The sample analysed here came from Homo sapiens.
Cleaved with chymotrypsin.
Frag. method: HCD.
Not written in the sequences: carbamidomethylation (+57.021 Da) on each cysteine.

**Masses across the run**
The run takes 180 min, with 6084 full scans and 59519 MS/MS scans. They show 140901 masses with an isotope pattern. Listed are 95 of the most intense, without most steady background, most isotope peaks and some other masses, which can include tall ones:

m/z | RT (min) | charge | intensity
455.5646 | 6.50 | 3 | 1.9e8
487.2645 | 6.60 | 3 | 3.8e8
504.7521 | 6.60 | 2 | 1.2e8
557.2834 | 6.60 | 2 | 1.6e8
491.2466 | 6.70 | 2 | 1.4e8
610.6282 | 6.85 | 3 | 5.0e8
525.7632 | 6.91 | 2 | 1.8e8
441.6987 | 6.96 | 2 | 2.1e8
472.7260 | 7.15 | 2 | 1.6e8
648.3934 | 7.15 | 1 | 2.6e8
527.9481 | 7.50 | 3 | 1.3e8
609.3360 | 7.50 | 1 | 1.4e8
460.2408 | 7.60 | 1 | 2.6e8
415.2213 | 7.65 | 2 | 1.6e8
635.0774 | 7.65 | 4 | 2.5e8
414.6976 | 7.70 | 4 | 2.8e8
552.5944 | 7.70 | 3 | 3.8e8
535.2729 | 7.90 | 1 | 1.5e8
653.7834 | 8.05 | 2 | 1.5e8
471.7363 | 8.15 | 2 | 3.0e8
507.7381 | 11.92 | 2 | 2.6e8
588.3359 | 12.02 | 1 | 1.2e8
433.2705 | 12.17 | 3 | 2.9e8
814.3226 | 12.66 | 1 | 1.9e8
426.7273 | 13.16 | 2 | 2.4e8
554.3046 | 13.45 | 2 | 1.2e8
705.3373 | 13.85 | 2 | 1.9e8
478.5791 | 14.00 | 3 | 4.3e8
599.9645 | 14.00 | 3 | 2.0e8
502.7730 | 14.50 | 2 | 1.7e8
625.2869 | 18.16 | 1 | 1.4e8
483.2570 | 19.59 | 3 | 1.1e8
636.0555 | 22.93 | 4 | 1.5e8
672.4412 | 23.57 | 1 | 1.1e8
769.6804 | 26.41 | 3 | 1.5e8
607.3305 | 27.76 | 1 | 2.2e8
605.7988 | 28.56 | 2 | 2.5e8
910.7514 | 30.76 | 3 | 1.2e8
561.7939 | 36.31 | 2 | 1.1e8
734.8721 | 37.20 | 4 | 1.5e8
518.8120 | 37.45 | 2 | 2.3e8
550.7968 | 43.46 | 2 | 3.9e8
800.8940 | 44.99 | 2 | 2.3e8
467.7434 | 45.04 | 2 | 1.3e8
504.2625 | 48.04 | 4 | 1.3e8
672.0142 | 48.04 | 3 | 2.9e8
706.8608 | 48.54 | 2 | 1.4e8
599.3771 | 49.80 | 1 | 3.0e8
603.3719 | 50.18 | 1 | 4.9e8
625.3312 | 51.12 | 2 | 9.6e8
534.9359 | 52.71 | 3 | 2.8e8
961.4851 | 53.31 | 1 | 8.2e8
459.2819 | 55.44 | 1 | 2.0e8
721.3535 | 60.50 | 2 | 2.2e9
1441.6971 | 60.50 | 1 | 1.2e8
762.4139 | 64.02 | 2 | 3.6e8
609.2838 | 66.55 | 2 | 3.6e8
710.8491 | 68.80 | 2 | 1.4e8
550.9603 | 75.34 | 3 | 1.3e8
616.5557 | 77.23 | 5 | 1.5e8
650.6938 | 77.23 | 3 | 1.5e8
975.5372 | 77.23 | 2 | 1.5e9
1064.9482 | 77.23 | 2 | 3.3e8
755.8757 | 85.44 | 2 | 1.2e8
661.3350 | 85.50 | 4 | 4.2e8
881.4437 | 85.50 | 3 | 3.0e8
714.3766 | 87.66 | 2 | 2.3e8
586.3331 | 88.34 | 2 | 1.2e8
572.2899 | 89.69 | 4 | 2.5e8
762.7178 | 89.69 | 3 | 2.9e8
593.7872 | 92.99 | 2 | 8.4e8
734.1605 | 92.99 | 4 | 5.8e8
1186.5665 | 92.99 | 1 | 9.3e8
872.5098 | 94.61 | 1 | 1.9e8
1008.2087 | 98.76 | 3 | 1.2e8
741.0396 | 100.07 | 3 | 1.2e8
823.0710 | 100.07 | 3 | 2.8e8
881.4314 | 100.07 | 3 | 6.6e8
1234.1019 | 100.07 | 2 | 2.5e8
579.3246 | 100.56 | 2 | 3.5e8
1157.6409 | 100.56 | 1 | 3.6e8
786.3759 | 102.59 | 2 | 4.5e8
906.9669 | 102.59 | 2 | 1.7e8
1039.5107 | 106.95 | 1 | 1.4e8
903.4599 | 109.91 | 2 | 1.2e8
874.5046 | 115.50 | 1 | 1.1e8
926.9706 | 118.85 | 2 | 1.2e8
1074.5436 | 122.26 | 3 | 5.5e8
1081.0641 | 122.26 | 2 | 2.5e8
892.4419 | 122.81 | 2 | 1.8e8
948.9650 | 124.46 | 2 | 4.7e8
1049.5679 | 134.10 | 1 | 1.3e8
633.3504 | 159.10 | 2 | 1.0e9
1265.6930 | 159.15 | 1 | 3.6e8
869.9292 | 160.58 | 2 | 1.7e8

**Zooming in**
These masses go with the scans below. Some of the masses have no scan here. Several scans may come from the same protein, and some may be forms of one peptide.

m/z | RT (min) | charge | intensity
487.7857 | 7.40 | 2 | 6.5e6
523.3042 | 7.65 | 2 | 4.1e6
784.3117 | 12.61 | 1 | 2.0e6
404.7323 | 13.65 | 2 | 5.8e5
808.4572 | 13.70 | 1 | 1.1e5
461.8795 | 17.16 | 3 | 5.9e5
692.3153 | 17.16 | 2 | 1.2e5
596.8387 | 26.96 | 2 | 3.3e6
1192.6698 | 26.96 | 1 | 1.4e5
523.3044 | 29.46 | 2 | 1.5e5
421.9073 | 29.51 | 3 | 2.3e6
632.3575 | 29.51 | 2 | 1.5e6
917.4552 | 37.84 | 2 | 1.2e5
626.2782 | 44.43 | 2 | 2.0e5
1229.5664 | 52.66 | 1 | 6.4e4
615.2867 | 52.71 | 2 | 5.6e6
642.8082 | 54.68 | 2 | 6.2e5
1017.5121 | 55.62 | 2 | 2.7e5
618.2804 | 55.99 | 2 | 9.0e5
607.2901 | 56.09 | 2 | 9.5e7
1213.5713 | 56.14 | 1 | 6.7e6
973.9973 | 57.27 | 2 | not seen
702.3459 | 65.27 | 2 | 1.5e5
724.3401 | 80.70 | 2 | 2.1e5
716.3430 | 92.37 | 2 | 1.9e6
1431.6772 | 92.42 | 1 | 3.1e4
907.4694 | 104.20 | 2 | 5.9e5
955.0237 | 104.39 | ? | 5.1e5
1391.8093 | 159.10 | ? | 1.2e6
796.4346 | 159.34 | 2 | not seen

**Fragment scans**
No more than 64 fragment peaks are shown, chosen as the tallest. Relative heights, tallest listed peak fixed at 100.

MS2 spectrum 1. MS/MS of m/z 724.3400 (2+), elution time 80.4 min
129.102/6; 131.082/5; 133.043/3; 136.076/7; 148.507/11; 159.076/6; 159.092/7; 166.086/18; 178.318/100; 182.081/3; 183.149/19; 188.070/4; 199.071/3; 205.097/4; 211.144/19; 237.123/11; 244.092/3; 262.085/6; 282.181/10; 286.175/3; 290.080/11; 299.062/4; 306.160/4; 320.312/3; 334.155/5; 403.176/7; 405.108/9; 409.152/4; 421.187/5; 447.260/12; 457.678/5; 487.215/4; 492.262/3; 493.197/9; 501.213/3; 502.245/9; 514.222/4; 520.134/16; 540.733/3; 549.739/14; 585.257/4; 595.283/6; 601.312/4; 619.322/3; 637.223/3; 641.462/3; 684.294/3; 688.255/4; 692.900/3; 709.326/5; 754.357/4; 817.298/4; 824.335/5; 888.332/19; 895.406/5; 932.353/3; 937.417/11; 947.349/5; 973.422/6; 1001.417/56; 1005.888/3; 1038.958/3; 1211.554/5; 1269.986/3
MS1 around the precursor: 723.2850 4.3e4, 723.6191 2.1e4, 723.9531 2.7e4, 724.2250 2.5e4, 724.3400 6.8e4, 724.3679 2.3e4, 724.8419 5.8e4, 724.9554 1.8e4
Interpretation: SCM[+15.9949]VGHEALPLAF (99%)
Source protein: Immunoglobulin heavy constant alpha 1 (IGHA1, P01876) (or a close relative)
Explained peaks:
- 133.043: imm. C(cam)
- 166.086: y1
- 237.123: y2
- 282.181: int. ALP
- 409.152: b7++
- 447.260: y4
- 501.213: b9++
- 540.733: b10-H2O++
- 549.739: b10++
- 688.255: b6
- 817.298: b7
- 824.335: b8-CH4SO
- 888.332: b8
- 937.417: b9-CH4SO
- 973.422: a9
- 1001.417: b9
- 1211.554: b11

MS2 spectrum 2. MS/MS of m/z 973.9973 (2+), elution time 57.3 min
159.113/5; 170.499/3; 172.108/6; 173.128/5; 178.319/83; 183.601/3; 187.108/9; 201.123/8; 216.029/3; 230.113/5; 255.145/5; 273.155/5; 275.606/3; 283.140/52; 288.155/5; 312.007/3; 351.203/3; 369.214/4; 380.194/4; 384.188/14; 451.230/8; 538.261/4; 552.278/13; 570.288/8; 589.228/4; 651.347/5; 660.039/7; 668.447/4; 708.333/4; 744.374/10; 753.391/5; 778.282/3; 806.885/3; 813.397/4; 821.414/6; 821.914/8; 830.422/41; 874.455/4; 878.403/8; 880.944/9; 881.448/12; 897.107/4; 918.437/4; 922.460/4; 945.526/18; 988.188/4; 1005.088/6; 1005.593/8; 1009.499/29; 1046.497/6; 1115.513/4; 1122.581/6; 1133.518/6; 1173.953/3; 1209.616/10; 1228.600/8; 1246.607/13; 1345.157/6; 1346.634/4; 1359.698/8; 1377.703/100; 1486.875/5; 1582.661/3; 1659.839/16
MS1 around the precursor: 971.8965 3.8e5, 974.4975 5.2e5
Interpretation: SVTPGQPASISCKSSQSLL (99%)
Source protein: Immunoglobulin kappa variable 2-29 (IGKV2-29, A2NJV5) (or a close relative)
Explained peaks:
- 159.113: a2
- 173.128: int. VT-CO
- 187.108: b2
- 201.123: int. VT
- 283.140: int. PGQ
- 288.155: b3
- 369.214: int. PASI
- 380.194: int. PGQP
- 384.188: int. TPGQ
- 451.230: int. PGQPA
- 538.261: int. PGQPAS
- 552.278: b6-H2O
- 570.288: b6
- 753.391: y14++
- 821.414: y16-H2O++
- 821.914: y16-NH3++
- 830.422: y16++
- 880.944: y17++
- 881.448: y17++ M+1
- 922.460: y8
- 1009.499: y9
- 1122.581: y10
- 1209.616: y11
- 1359.698: y13-H2O
- 1377.703: y13
- 1659.839: y16

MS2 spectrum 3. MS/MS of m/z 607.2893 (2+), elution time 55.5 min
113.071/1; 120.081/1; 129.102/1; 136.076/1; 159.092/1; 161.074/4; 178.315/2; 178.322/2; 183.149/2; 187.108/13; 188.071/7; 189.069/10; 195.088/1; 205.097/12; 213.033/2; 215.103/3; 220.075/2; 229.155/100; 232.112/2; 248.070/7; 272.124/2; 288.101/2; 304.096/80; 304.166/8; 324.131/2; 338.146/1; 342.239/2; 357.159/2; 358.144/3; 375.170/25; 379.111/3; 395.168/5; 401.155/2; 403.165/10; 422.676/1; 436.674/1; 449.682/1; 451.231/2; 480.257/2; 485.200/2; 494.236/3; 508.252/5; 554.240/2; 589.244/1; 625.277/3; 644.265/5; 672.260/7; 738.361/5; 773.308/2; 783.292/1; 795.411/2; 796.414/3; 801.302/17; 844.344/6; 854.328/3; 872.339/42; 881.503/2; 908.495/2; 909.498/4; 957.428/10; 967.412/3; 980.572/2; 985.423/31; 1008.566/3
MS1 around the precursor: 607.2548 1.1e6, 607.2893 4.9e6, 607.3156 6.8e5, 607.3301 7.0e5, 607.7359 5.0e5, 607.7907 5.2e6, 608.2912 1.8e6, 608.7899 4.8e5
Interpretation: SCMVGHEALPL (99%)
Source protein: Immunoglobulin heavy constant alpha 1 (IGHA1, P01876) (or a close relative)
Explained peaks:
- 195.088: int. GH
- 220.075: a2
- 229.155: y2
- 248.070: b2
- 324.131: int. GHE
- 338.146: int. HEA
- 342.239: y3
- 379.111: b3
- 395.168: int. GHEA
- 401.155: b7++
- 436.674: b8++
- 451.231: int. HEAL
- 644.265: a6
- 672.260: b6
- 773.308: a7
- 783.292: b7-H2O
- 801.302: b7
- 844.344: a8
- 854.328: b8-H2O
- 872.339: b8
- 957.428: a9
- 967.412: b9-H2O
- 985.423: b9

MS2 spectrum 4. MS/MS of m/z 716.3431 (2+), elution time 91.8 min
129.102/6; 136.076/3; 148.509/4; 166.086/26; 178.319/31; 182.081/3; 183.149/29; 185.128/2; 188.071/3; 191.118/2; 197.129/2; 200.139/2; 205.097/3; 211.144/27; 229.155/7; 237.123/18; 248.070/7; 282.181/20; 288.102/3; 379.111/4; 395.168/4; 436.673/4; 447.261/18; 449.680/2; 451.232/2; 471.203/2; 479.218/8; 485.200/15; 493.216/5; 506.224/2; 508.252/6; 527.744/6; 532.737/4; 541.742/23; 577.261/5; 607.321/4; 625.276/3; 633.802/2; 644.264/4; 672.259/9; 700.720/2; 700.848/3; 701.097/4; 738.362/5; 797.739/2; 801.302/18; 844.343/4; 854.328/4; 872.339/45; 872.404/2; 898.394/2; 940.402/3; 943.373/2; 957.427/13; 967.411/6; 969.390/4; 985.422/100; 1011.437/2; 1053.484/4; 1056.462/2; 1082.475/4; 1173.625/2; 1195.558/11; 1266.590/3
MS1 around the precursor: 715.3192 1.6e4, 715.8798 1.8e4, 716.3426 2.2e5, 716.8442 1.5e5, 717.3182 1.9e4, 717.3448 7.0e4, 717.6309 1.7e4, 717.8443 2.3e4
Relative to scan 1, the neutral mass is about 15.99 Da lighter. The peaks in common include scan 1's y1, y2 and y4. Shifted by that mass, divided by the ion's charge: scan 1's b6 to 672.259, b7 to 801.302, b8 to 872.339, b9 to 985.422, b9++ to 493.216.
Interpretation: SCMVGHEALPLAF (99%)
Source protein: Immunoglobulin heavy constant alpha 1 (IGHA1, P01876) (or a close relative)
Explained peaks:
- 166.086: y1
- 183.149: int. LP-CO
- 185.128: int. AL
- 211.144: int. LP
- 237.123: y2
- 248.070: b2
- 282.181: int. ALP
- 379.111: b3
- 395.168: int. GHEA
- 436.673: b8++
- 447.261: y4
- 451.232: int. HEAL
- 493.216: b9++
- 532.737: b10-H2O++
- 541.742: b10++
- 633.802: b12++
- 644.264: a6
- 672.259: b6
- 801.302: b7
- 844.343: a8
- 854.328: b8-H2O
- 872.339: b8
- 957.427: a9
- 967.411: b9-H2O
- 985.422: b9
- 1082.475: b10
- 1195.558: b11
- 1266.590: b12

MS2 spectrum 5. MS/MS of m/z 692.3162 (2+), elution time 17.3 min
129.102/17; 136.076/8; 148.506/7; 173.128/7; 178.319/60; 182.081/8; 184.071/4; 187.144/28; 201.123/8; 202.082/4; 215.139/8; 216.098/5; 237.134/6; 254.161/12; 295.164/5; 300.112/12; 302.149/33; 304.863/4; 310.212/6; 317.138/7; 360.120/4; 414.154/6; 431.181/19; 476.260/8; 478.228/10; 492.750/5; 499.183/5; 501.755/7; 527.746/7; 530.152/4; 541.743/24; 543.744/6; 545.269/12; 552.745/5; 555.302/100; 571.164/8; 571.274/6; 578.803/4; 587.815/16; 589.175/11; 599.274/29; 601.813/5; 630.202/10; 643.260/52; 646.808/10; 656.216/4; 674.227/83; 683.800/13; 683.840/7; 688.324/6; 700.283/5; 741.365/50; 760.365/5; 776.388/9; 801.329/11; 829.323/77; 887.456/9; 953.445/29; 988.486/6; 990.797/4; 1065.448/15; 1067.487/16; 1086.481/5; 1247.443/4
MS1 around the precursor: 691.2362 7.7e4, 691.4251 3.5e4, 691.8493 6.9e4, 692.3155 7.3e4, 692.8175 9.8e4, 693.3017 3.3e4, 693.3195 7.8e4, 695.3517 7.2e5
Interpretation: CRNPDGQ[+0.9840]PRPW (99%)
Source protein: Hepatocyte growth factor (HGF, P14210)
Explained peaks:
- 254.161: int. PR
- 300.112: b2-NH3
- 302.149: y2
- 317.138: b2
- 414.154: b3-NH3
- 431.181: b3
- 541.743: b9++
- 555.302: y4
- 643.260: b5
- 683.800: precursor-NH3++
- 700.283: b6
- 741.365: y6
- 801.329: a7
- 829.323: b7
- 953.445: y8
- 1065.448: b9-NH3
- 1067.487: y9

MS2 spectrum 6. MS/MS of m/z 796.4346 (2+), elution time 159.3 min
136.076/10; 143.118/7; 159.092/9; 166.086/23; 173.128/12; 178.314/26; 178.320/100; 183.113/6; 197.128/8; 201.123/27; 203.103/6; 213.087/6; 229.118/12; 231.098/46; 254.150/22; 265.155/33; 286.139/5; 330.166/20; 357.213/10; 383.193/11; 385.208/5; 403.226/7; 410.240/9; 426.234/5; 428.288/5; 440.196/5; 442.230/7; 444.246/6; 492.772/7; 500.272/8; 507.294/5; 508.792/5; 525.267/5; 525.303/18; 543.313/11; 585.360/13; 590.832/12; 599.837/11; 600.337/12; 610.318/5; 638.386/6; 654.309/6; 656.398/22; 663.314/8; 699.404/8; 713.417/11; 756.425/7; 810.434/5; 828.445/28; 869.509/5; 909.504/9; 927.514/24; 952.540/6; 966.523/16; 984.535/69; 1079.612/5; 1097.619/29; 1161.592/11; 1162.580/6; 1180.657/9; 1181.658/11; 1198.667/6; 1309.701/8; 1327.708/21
Interpretation: DLKSVLGDVGITEVF (99%)
Source protein: Alpha-1-antiproteinase (SERPINA1, P34955, Bos taurus), a common contaminant
Explained peaks:
- 166.086: y1
- 201.123: a2
- 203.103: int. TE-CO
- 213.087: int. TE-H2O
- 229.118: b2
- 231.098: int. TE
- 265.155: y2
- 286.139: int. LGD
- 330.166: int. TEV
- 357.213: b3
- 385.208: int. VLGD
- 426.234: b4-H2O
- 428.288: int. LKSV
- 444.246: b4
- 492.772: b10++
- 525.303: b5-H2O
- 543.313: b5
- 590.832: b12-H2O++
- 599.837: b12++
- 600.337: b12++ M+1
- 638.386: b6-H2O
- 656.398: b6
- 713.417: b7
- 810.434: b8-H2O
- 828.445: b8
- 909.504: b9-H2O
- 927.514: b9
- 966.523: b10-H2O
- 984.535: b10
- 1079.612: b11-H2O
- 1097.619: b11
- 1180.657: b12-H2O
- 1181.658: b12-H2O M+1
- 1198.667: b12
- 1309.701: b13-H2O
- 1327.708: b13

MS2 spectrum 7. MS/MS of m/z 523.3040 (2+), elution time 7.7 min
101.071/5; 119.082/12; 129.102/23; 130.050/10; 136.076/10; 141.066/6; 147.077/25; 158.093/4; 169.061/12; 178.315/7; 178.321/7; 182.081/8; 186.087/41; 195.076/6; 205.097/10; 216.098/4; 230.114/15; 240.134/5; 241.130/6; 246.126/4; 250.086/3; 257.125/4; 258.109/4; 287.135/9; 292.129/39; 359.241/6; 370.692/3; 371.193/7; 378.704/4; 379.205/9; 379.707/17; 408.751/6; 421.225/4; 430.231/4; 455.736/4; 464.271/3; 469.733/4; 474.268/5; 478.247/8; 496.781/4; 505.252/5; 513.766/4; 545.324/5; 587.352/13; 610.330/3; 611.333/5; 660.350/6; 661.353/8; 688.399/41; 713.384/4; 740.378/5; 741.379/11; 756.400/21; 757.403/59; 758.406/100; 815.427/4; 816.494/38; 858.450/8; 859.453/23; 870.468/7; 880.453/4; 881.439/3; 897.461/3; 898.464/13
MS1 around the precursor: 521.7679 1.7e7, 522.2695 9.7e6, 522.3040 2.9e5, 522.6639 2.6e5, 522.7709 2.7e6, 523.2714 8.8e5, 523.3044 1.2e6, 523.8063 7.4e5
Interpretation: TQKTIDRLA (99%)
Source protein: Immunoglobulin heavy constant alpha 1 (IGHA1, P01876) (or a close relative)
Explained peaks:
- 101.071: imm. Q
- 230.114: b2
- 359.241: y3
- 408.751: y7++
- 464.271: y8-NH3++
- 474.268: y4
- 587.352: y5
- 688.399: y6
- 816.494: y7

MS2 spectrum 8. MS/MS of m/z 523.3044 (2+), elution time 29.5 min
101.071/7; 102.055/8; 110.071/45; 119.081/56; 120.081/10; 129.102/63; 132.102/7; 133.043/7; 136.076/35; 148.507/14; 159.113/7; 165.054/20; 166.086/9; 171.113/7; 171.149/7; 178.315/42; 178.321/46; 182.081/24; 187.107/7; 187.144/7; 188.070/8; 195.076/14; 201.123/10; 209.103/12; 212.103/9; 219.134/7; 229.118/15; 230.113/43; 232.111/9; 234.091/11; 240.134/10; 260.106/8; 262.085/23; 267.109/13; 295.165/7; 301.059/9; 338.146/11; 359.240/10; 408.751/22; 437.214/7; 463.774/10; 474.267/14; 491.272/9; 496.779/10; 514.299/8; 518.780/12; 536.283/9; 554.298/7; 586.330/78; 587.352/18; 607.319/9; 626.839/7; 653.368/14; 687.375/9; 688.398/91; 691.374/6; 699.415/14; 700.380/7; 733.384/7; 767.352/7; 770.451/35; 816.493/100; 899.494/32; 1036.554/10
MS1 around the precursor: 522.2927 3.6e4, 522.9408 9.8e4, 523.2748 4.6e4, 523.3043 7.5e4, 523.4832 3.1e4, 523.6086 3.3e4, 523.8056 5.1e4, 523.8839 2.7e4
Same precursor as scan 7, but 22 min later. Recurring here: scan 7's b2, y3, y4, y5, y6, y7 and y7++.
Interpretation: TQKTIDRLA (99%)
Source protein: Immunoglobulin heavy constant alpha 1 (IGHA1, P01876) (or a close relative)
Explained peaks:
- 101.071: imm. Q
- 212.103: b2-H2O
- 230.113: b2
- 359.240: y3
- 408.751: y7++
- 463.774: y8-H2O++
- 474.267: y4
- 514.299: precursor-H2O++
- 587.352: y5
- 688.398: y6
- 816.493: y7

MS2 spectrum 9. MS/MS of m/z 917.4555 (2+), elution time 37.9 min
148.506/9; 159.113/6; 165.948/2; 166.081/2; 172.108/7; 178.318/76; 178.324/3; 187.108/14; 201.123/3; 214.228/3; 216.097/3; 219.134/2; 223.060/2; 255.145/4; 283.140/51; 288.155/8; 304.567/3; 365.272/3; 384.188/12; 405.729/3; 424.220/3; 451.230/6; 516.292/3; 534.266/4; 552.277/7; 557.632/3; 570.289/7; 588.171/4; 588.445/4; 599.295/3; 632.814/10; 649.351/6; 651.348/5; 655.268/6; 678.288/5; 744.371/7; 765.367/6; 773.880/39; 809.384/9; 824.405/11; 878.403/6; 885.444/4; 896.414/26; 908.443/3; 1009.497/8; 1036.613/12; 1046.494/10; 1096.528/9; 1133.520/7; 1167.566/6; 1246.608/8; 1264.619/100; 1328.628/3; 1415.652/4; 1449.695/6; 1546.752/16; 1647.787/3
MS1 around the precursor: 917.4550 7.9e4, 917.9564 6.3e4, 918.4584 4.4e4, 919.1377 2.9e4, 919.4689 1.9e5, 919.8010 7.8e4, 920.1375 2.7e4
Compared with scan 2, this peptide measures about 113.08 Da lighter. Shared peaks include scan 2's b2, b3 and b6. Shifted by that mass: that scan's y8 to 809.384 (y7 here), y9 to 896.414 (y8 here), y10 to 1009.497 (y9 here), y11 to 1096.528 (y10 here), y13 to 1264.619 (y12 here).
Interpretation: SVTPGQPASISCKSSQSL (99%)
Source protein: Immunoglobulin kappa variable 2-29 (IGKV2-29, A2NJV5) (or a close relative)
Explained peaks:
- 159.113: a2
- 187.108: b2
- 201.123: y2-H2O
- 216.097: int. SQ
- 219.134: y2
- 283.140: int. PGQ
- 288.155: b3
- 384.188: int. TPGQ
- 424.220: b5-H2O
- 451.230: int. PGQPA
- 552.277: b6-H2O
- 570.289: b6
- 632.814: y12++
- 649.351: y6
- 765.367: y15-NH3++
- 773.880: y15++
- 809.384: y7
- 824.405: y16++
- 878.403: y8-H2O
- 896.414: y8
- 908.443: precursor-H2O++
- 1009.497: y9
- 1096.528: y10
- 1167.566: y11
- 1246.608: y12-H2O
- 1264.619: y12
- 1449.695: y14
- 1546.752: y15
- 1647.787: y16

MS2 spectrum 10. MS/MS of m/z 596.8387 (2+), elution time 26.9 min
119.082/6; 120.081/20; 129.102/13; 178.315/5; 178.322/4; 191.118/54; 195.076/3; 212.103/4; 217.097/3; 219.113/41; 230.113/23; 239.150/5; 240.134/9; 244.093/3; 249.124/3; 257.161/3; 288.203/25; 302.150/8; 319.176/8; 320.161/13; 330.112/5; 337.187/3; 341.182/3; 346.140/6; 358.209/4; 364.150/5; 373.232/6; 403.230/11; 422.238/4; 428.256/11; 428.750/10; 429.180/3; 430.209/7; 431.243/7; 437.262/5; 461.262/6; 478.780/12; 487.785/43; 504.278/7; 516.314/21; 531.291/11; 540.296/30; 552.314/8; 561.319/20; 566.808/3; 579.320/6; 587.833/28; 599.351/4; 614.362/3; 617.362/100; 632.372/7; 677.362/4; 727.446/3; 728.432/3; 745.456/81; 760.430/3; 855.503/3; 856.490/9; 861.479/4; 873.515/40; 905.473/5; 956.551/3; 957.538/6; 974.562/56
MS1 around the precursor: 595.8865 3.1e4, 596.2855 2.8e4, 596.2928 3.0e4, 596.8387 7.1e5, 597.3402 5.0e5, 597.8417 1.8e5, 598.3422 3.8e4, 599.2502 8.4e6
Interpretation: AFTQKTIDRL (99%)
Source protein: Immunoglobulin heavy constant alpha 1 (IGHA1, P01876) (or a close relative)
Explained peaks:
- 120.081: imm. F
- 191.118: a2
- 212.103: int. TQ-H2O
- 219.113: b2
- 230.113: int. TQ
- 249.124: int. FT
- 257.161: int. QK
- 288.203: y2
- 302.150: b3-H2O
- 320.161: b3
- 358.209: int. TQK
- 373.232: y6++
- 403.230: y3
- 428.256: y7-H2O++
- 428.750: y7-NH3++
- 430.209: b4-H2O
- 437.262: y7++
- 478.780: y8-H2O++
- 487.785: y8++
- 516.314: y4
- 531.291: b9++
- 552.314: y9-H2O++
- 561.319: y9++
- 587.833: precursor-H2O++
- 599.351: y5-H2O
- 617.362: y5
- 677.362: b6
- 727.446: y6-H2O
- 728.432: y6-NH3
- 745.456: y6
- 855.503: y7-H2O
- 856.490: y7-NH3
- 873.515: y7
- 905.473: b8
- 956.551: y8-H2O
- 957.538: y8-NH3
- 974.562: y8

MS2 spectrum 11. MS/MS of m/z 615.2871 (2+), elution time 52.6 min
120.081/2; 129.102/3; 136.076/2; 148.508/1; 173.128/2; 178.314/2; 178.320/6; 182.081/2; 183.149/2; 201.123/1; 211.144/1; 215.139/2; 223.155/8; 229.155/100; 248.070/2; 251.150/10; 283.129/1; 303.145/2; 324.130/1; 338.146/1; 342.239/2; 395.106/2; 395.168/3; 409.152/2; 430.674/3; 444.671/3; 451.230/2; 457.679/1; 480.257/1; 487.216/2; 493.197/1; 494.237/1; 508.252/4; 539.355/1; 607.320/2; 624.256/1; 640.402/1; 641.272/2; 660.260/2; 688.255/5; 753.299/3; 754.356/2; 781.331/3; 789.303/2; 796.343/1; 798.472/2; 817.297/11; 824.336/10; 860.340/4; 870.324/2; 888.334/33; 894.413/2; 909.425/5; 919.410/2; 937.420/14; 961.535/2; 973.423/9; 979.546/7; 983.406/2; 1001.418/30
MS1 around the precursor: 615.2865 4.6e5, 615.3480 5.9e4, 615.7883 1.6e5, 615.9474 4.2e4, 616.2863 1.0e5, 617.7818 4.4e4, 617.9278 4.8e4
Compared with scan 3, this peptide measures about 16.00 Da heavier. Recurring here: scan 3's b2, y2 and y3. Shifted by that mass, divided by the ion's charge: scan 3's b3 to 395.106, b6 to 688.255, b7 to 817.297, b7++ to 409.152, b8 to 888.334.
Interpretation: SCM[+15.9949]VGHEALPL (99%)
Source protein: Immunoglobulin heavy constant alpha 1 (IGHA1, P01876) (or a close relative)
Explained peaks:
- 211.144: y2-H2O
- 229.155: y2
- 248.070: b2
- 324.130: int. GHE
- 338.146: int. HEA
- 342.239: y3
- 395.106: b3
- 395.168: int. GHEA
- 409.152: b7++
- 444.671: b8++
- 451.230: int. HEAL
- 624.256: b6-CH4SO
- 660.260: a6
- 688.255: b6
- 753.299: b7-CH4SO
- 789.303: a7
- 817.297: b7
- 824.336: b8-CH4SO
- 860.340: a8
- 870.324: b8-H2O
- 888.334: b8
- 937.420: b9-CH4SO
- 973.423: a9
- 983.406: b9-H2O
- 1001.418: b9

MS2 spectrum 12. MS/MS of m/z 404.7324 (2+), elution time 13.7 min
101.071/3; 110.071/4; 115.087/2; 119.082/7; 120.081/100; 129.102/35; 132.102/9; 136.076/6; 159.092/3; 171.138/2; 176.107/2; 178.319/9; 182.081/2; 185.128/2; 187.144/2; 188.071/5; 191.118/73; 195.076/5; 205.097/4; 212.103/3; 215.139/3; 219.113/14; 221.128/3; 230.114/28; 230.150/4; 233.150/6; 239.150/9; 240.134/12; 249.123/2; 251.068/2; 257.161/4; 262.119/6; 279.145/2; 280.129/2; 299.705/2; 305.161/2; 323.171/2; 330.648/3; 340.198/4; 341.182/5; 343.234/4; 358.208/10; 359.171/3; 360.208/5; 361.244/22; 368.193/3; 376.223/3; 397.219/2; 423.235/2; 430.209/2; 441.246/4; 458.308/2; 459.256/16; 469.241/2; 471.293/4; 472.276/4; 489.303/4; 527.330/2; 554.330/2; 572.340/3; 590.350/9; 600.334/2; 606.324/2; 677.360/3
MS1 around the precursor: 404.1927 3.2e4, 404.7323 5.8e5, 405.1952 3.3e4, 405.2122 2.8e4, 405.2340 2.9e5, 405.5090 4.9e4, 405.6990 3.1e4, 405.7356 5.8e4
Relative to scan 10, this peptide measures about 384.21 Da lighter. Shared peaks include scan 10's b2 and b6. Moved by the same mass: scan 10's y4 to 132.102 (y1 here), y5 to 233.150 (y2 here), y6 to 361.244 (y3 here), y7 to 489.303 (y4 here), y8 to 590.350 (y5 here).
Interpretation: AFTQKTI (99%)
Source protein: Immunoglobulin heavy constant alpha 1 (IGHA1, P01876) (or a close relative)
Explained peaks:
- 101.071: imm. Q
- 120.081: imm. F
- 132.102: y1
- 191.118: a2
- 212.103: int. TQ-H2O
- 215.139: y2-H2O
- 219.113: b2
- 221.128: int. FT-CO
- 230.114: int. TQ
- 230.150: int. KT
- 233.150: y2
- 249.123: int. FT
- 257.161: int. QK
- 340.198: int. TQK-H2O
- 343.234: y3-H2O
- 358.208: int. TQK
- 360.208: y6-H2O++
- 361.244: y3
- 430.209: b4-H2O
- 459.256: int. TQKT
- 471.293: y4-H2O
- 472.276: y4-NH3
- 489.303: y4
- 572.340: y5-H2O
- 590.350: y5
- 677.360: b6

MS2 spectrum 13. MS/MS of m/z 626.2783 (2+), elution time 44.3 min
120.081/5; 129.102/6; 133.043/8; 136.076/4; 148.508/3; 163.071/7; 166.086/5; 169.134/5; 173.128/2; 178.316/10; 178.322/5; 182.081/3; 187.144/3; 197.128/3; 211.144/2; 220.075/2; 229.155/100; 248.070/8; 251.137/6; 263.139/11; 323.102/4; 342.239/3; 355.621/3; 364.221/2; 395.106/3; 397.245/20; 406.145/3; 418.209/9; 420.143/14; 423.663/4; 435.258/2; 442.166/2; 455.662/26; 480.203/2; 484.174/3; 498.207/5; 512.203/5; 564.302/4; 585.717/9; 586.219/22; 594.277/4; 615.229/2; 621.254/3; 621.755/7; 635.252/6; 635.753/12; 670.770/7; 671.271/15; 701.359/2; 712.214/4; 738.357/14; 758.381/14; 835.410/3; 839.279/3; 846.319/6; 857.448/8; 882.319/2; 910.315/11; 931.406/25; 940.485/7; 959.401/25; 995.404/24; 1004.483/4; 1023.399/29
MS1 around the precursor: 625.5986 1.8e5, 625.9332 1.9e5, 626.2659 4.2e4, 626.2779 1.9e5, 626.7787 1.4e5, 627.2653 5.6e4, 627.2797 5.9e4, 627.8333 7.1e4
Compared with scan 11, the neutral mass is about 21.98 Da heavier. Recurring here: scan 11's b2, b3, y2 and y3. Moved by the same mass, divided by the ion's charge: scan 11's b7 to 839.279, b7++ to 420.143, b8 to 910.315, b8++ to 455.662, b9 to 1023.399.
Interpretation: SCM[+15.9949]VGHEALPL with a sodium ion in place of a proton (+21.982 Da) (unlocalised) (90%)
Source protein: Immunoglobulin heavy constant alpha 1 (IGHA1, P01876) (or a close relative)
Explained peaks:
- 133.043: imm. C(cam)
- 211.144: y2-H2O
- 220.075: a2
- 229.155: y2
- 248.070: b2
- 342.239: y3
- 395.106: b3
- 420.143: b7++
- 455.662: b8++
- 512.203: b9++
- 564.302: y5
- 594.277: precursor-CH4SO++
- 701.359: y6
- 758.381: y7
- 839.279: b7
- 846.319: b8-CH4SO
- 857.448: y8
- 882.319: a8
- 910.315: b8
- 940.485: y9-CH4SO
- 959.401: b9-CH4SO
- 995.404: a9
- 1004.483: y9
- 1023.399: b9

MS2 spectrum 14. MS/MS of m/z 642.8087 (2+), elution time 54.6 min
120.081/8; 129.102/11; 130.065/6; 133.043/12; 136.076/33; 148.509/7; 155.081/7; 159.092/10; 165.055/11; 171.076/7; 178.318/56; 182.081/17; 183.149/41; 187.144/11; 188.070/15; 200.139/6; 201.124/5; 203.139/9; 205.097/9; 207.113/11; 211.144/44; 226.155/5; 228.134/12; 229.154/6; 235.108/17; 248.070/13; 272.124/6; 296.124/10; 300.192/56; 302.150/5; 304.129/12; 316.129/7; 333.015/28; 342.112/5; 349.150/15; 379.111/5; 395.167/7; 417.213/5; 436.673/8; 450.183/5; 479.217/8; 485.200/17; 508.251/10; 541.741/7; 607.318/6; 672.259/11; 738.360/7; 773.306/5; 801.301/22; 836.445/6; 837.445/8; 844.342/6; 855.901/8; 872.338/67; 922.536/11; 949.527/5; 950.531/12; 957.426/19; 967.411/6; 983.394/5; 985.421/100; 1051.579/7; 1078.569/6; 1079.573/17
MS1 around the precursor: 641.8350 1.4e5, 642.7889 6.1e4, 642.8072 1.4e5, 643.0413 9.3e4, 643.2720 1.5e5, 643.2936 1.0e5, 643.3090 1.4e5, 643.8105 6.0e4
Compared with scan 3, the neutral mass is about 71.04 Da heavier. The peaks in common include scan 3's b2, b3, b6, b7, b8, b8++ and b9. Shifted by that mass: that scan's y2 to 300.192 (y3 here).
Interpretation: SCMVGHEALPLA (99%)
Source protein: Immunoglobulin heavy constant alpha 1 (IGHA1, P01876) (or a close relative)
Explained peaks:
- 133.043: imm. C(cam)
- 203.139: y2
- 248.070: b2
- 300.192: y3
- 379.111: b3
- 395.167: int. GHEA
- 436.673: b8++
- 541.741: b10++
- 672.259: b6
- 773.306: a7
- 801.301: b7
- 844.342: a8
- 872.338: b8
- 957.426: a9
- 967.411: b9-H2O
- 985.421: b9

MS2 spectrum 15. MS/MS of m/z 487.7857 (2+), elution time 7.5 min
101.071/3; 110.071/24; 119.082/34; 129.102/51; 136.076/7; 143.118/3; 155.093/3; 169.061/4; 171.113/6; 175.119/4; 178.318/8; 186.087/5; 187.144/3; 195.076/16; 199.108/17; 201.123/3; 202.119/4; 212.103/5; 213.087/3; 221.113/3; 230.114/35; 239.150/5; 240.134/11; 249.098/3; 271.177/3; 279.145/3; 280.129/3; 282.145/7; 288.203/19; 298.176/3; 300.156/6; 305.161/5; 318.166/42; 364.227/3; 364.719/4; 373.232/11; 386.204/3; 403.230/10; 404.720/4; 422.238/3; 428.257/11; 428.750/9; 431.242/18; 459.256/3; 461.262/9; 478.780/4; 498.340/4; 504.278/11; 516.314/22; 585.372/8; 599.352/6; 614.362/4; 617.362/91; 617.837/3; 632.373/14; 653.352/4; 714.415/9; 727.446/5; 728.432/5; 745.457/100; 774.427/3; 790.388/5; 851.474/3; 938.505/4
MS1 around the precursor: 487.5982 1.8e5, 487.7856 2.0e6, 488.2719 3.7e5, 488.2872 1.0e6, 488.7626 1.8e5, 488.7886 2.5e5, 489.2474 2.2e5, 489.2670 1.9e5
Against scan 7, the neutral mass is about 71.04 Da lighter. Recurring here: that scan's b2. Shifted by that mass: scan 7's y3 to 288.203 (y2 here), y4 to 403.230 (y3 here), y5 to 516.314 (y4 here), y6 to 617.362 (y5 here), y7 to 745.457 (y6 here).
Interpretation: TQKTIDRL (99%)
Source protein: Immunoglobulin heavy constant alpha 1 (IGHA1, P01876) (or a close relative)
Explained peaks:
- 101.071: imm. Q
- 202.119: a2
- 212.103: b2-H2O
- 213.087: b2-NH3
- 230.114: b2
- 271.177: y2-NH3
- 288.203: y2
- 364.227: y6-H2O++
- 364.719: y6-NH3++
- 373.232: y6++
- 386.204: y3-NH3
- 403.230: y3
- 422.238: b7++
- 428.257: y7-H2O++
- 428.750: y7-NH3++
- 459.256: b4
- 478.780: precursor-H2O++
- 516.314: y4
- 599.352: y5-H2O
- 617.362: y5
- 727.446: y6-H2O
- 728.432: y6-NH3
- 745.457: y6

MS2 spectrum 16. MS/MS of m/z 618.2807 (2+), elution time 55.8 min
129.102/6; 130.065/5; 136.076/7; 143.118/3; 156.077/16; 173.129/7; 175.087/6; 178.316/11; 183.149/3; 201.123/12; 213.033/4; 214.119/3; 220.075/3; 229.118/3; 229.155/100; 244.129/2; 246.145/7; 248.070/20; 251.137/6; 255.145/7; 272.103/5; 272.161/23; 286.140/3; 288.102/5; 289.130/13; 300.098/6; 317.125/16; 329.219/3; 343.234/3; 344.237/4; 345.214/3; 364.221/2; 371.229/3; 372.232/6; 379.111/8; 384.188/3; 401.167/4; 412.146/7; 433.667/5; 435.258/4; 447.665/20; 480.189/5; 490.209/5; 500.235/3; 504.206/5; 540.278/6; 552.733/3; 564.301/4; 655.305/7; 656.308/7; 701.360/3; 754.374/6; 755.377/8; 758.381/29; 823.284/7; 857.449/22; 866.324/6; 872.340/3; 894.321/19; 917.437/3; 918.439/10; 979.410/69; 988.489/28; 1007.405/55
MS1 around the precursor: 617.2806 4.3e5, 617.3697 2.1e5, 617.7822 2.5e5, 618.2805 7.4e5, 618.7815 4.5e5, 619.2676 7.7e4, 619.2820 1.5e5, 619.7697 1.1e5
Against scan 13, the neutral mass is about 16.00 Da lighter. Recurring here: that scan's b2, y2, y5, y6, y7 and y8. Shifted by that mass, divided by the ion's charge: that scan's b3 to 379.111, b7 to 823.284, b7++ to 412.146, b8 to 894.321, b8++ to 447.665.
Interpretation: SCMVGHEALPL + a sodium ion in place of a proton (+21.982 Da) (site open) (90%)
Source protein: Immunoglobulin heavy constant alpha 1 (IGHA1, P01876) (or a close relative)
Explained peaks:
- 220.075: a2
- 229.155: y2
- 248.070: b2
- 379.111: b3
- 412.146: b7++
- 447.665: b8++
- 504.206: b9++
- 552.733: b10++
- 564.301: y5
- 701.360: y6
- 758.381: y7
- 823.284: b7
- 857.449: y8
- 866.324: a8
- 894.321: b8
- 979.410: a9
- 988.489: y9
- 1007.405: b9

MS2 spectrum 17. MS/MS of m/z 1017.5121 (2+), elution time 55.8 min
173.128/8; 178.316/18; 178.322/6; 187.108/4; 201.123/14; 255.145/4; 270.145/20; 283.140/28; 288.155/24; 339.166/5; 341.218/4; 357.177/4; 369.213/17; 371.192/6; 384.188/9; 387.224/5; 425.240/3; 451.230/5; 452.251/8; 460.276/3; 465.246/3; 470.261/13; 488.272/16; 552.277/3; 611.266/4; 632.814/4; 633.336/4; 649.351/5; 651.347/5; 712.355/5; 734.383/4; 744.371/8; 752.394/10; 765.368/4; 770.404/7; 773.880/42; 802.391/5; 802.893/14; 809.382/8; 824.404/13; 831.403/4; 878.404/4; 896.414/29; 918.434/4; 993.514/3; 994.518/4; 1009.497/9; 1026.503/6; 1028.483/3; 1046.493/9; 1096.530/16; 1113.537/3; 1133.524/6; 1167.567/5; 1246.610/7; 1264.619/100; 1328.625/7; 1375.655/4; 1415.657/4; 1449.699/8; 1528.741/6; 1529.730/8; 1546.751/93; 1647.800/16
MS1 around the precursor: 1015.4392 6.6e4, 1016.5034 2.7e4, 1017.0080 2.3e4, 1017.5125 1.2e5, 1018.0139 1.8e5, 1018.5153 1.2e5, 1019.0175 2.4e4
Against scan 9, the neutral mass is about 200.11 Da heavier. Recurring here: that scan's y11, y12, y12++, y14, y15, y15++, y16 and y16++. Moved by the same mass: scan 9's b2 to 387.224 (b4 here), b3 to 488.272 (b5 here), b6 to 770.404 (b8 here).
Interpretation: SLSVTPGQPASISCKSSQSL (99%)
Source protein: Immunoglobulin kappa variable 2-29 (IGKV2-29, A2NJV5) (or a close relative)
Explained peaks:
- 173.128: a2
- 187.108: int. SV
- 201.123: b2
- 270.145: b3-H2O
- 283.140: int. PGQ
- 288.155: b3
- 369.213: b4-H2O
- 384.188: int. TPGQ
- 387.224: b4
- 451.230: int. PGQPA
- 460.276: a5
- 470.261: b5-H2O
- 488.272: b5
- 632.814: y12++
- 649.351: y6
- 752.394: b8-H2O
- 765.368: y15-NH3++
- 770.404: b8
- 773.880: y15++
- 809.382: y7
- 824.404: y16++
- 878.404: y8-H2O
- 896.414: y8
- 1009.497: y9
- 1096.530: y10
- 1167.567: y11
- 1246.610: y12-H2O
- 1264.619: y12
- 1375.655: y13-NH3
- 1449.699: y14
- 1528.741: y15-H2O
- 1529.730: y15-NH3
- 1546.751: y15
- 1647.800: y16

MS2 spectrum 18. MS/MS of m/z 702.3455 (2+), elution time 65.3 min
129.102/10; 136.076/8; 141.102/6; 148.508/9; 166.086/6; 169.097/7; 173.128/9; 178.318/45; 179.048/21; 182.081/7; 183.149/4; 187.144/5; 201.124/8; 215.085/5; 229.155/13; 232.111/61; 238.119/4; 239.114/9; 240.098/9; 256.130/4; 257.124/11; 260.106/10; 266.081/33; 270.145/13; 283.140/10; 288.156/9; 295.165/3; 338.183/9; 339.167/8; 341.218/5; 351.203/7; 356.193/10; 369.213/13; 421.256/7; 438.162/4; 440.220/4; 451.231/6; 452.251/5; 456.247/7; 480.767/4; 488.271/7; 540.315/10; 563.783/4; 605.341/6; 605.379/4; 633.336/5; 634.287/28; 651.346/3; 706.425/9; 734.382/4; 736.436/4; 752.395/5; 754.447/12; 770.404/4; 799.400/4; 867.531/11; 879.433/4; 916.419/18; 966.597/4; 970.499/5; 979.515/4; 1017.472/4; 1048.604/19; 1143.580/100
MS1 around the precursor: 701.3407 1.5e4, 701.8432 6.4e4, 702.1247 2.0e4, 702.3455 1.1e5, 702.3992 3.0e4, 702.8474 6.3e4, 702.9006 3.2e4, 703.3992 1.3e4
Against scan 17, the neutral mass is about 630.33 Da lighter. The peaks in common include that scan's b2, b3, b5 and b8. Moved by the same mass: that scan's y7 to 179.048 (y1 here), y8 to 266.081 (y2 here), y12 to 634.287 (y6 here), y15 to 916.419 (y9 here), y16 to 1017.472 (y10 here).
Interpretation: SLSVTPGQPASISC (99%)
Source protein: Immunoglobulin kappa variable 2-29 (IGKV2-29, A2NJV5) (or a close relative)
Explained peaks:
- 173.128: a2
- 179.048: y1
- 201.124: b2
- 238.119: int. TPG-H2O
- 256.130: int. TPG
- 266.081: y2
- 270.145: b3-H2O
- 283.140: int. PGQ
- 288.156: b3
- 369.213: b4-H2O
- 451.231: int. PGQPA
- 456.247: int. PASIS
- 488.271: b5
- 634.287: y6
- 752.395: b8-H2O
- 770.404: b8
- 916.419: y9
- 1017.472: y10

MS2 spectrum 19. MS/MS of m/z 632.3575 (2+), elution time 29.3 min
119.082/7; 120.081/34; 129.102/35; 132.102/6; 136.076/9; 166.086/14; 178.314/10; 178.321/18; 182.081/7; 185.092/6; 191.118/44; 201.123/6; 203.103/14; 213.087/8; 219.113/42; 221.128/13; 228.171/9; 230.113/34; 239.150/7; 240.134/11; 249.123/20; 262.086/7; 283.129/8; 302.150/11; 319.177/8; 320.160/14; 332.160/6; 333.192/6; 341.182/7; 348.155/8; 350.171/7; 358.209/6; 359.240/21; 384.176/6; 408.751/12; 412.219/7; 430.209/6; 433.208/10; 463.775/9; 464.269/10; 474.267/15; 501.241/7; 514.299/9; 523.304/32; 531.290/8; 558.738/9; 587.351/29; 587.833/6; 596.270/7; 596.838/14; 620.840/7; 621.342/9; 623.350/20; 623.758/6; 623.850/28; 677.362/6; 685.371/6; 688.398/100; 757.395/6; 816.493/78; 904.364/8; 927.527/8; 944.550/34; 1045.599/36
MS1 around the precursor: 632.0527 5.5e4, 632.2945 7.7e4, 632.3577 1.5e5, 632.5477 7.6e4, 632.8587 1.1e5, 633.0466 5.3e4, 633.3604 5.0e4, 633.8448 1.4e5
Against scan 10, this peptide measures about 71.04 Da heavier. Shared peaks include scan 10's b2, b3, b6 and b9++. Moved by the same mass: scan 10's y2 to 359.240 (y3 here), y3 to 474.267 (y4 here), y4 to 587.351 (y5 here), y5 to 688.398 (y6 here), y6 to 816.493 (y7 here).
Interpretation: AFTQKTIDRLA (99%)
Source protein: Immunoglobulin heavy constant alpha 1 (IGHA1, P01876) (or a close relative)
Explained peaks:
- 120.081: imm. F
- 191.118: a2
- 219.113: b2
- 221.128: int. FT-CO
- 230.113: int. TQ
- 249.123: int. FT
- 302.150: b3-H2O
- 320.160: b3
- 358.209: int. TQK
- 359.240: y3
- 408.751: y7++
- 430.209: b4-H2O
- 463.775: y8-H2O++
- 464.269: y8-NH3++
- 474.267: y4
- 514.299: y9-H2O++
- 523.304: y9++
- 531.290: b9++
- 587.351: y5
- 587.833: b10++
- 596.838: y10++
- 623.350: precursor-H2O++
- 623.850: precursor-H2O++ M+1
- 677.362: b6
- 688.398: y6
- 816.493: y7
- 927.527: y8-NH3
- 944.550: y8
- 1045.599: y9

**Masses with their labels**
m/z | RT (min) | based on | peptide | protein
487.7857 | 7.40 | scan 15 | TQKTIDRL | IGHA1 (or a close relative)
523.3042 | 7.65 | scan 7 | TQKTIDRLA | IGHA1 (or a close relative)
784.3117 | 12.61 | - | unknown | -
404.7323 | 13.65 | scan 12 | AFTQKTI | IGHA1 (or a close relative)
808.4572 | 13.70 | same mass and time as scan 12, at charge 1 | AFTQKTI | IGHA1 (or a close relative)
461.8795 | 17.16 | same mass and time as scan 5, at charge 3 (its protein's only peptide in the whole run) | CRNPDGQ[+0.9840]PRPW | HGF (rests on one peptide)
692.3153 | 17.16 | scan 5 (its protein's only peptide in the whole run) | CRNPDGQ[+0.9840]PRPW | HGF (rests on one peptide)
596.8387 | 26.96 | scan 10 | AFTQKTIDRL | IGHA1 (or a close relative)
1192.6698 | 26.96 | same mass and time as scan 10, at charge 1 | AFTQKTIDRL | IGHA1 (or a close relative)
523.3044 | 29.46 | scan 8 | TQKTIDRLA | IGHA1 (or a close relative)
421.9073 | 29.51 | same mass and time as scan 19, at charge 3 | AFTQKTIDRLA | IGHA1 (or a close relative)
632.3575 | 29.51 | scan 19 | AFTQKTIDRLA | IGHA1 (or a close relative)
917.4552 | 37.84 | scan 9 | SVTPGQPASISCKSSQSL | IGKV2-29 (or a close relative)
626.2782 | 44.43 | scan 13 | SCM[+15.9949]VGHEALPL with a sodium ion in place of a proton (+21.982 Da) (unlocalised) | IGHA1 (or a close relative)
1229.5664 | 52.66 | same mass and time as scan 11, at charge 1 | SCM[+15.9949]VGHEALPL | IGHA1 (or a close relative)
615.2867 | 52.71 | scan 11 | SCM[+15.9949]VGHEALPL | IGHA1 (or a close relative)
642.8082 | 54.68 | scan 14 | SCMVGHEALPLA | IGHA1 (or a close relative)
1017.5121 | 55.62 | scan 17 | SLSVTPGQPASISCKSSQSL | IGKV2-29 (or a close relative)
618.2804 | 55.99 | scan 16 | SCMVGHEALPL and a sodium ion in place of a proton (+21.982 Da), position not fixed by the fragments | IGHA1 (or a close relative)
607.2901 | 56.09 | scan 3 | SCMVGHEALPL | IGHA1 (or a close relative)
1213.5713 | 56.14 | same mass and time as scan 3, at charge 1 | SCMVGHEALPL | IGHA1 (or a close relative)
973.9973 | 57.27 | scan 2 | SVTPGQPASISCKSSQSLL | IGKV2-29 (or a close relative)
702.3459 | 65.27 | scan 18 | SLSVTPGQPASISC | IGKV2-29 (or a close relative)
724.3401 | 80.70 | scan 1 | SCM[+15.9949]VGHEALPLAF | IGHA1 (or a close relative)
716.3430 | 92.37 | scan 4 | SCMVGHEALPLAF | IGHA1 (or a close relative)
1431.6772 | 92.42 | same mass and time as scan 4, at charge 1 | SCMVGHEALPLAF | IGHA1 (or a close relative)
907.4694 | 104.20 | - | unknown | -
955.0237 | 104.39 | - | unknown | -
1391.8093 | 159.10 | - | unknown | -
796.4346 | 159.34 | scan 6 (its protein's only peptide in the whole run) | DLKSVLGDVGITEVF | SERPINA1 of Bos taurus, a contaminant (rests on one peptide)

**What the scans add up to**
- Scans 1, 3, 4, 7, 8, 10, 11, 12, 13, 14, 15, 16 and 19: 8 peptides of Immunoglobulin heavy constant alpha 1 (IGHA1, P01876). These scans cover residues 312-333 of its 398 residues. Each could also come from a close relative.
- Scans 2, 9, 17 and 18: 4 peptides of Immunoglobulin kappa variable 2-29 (IGKV2-29, A2NJV5). These scans cover residues 30-50 of its 120 residues. Each could also come from a close relative.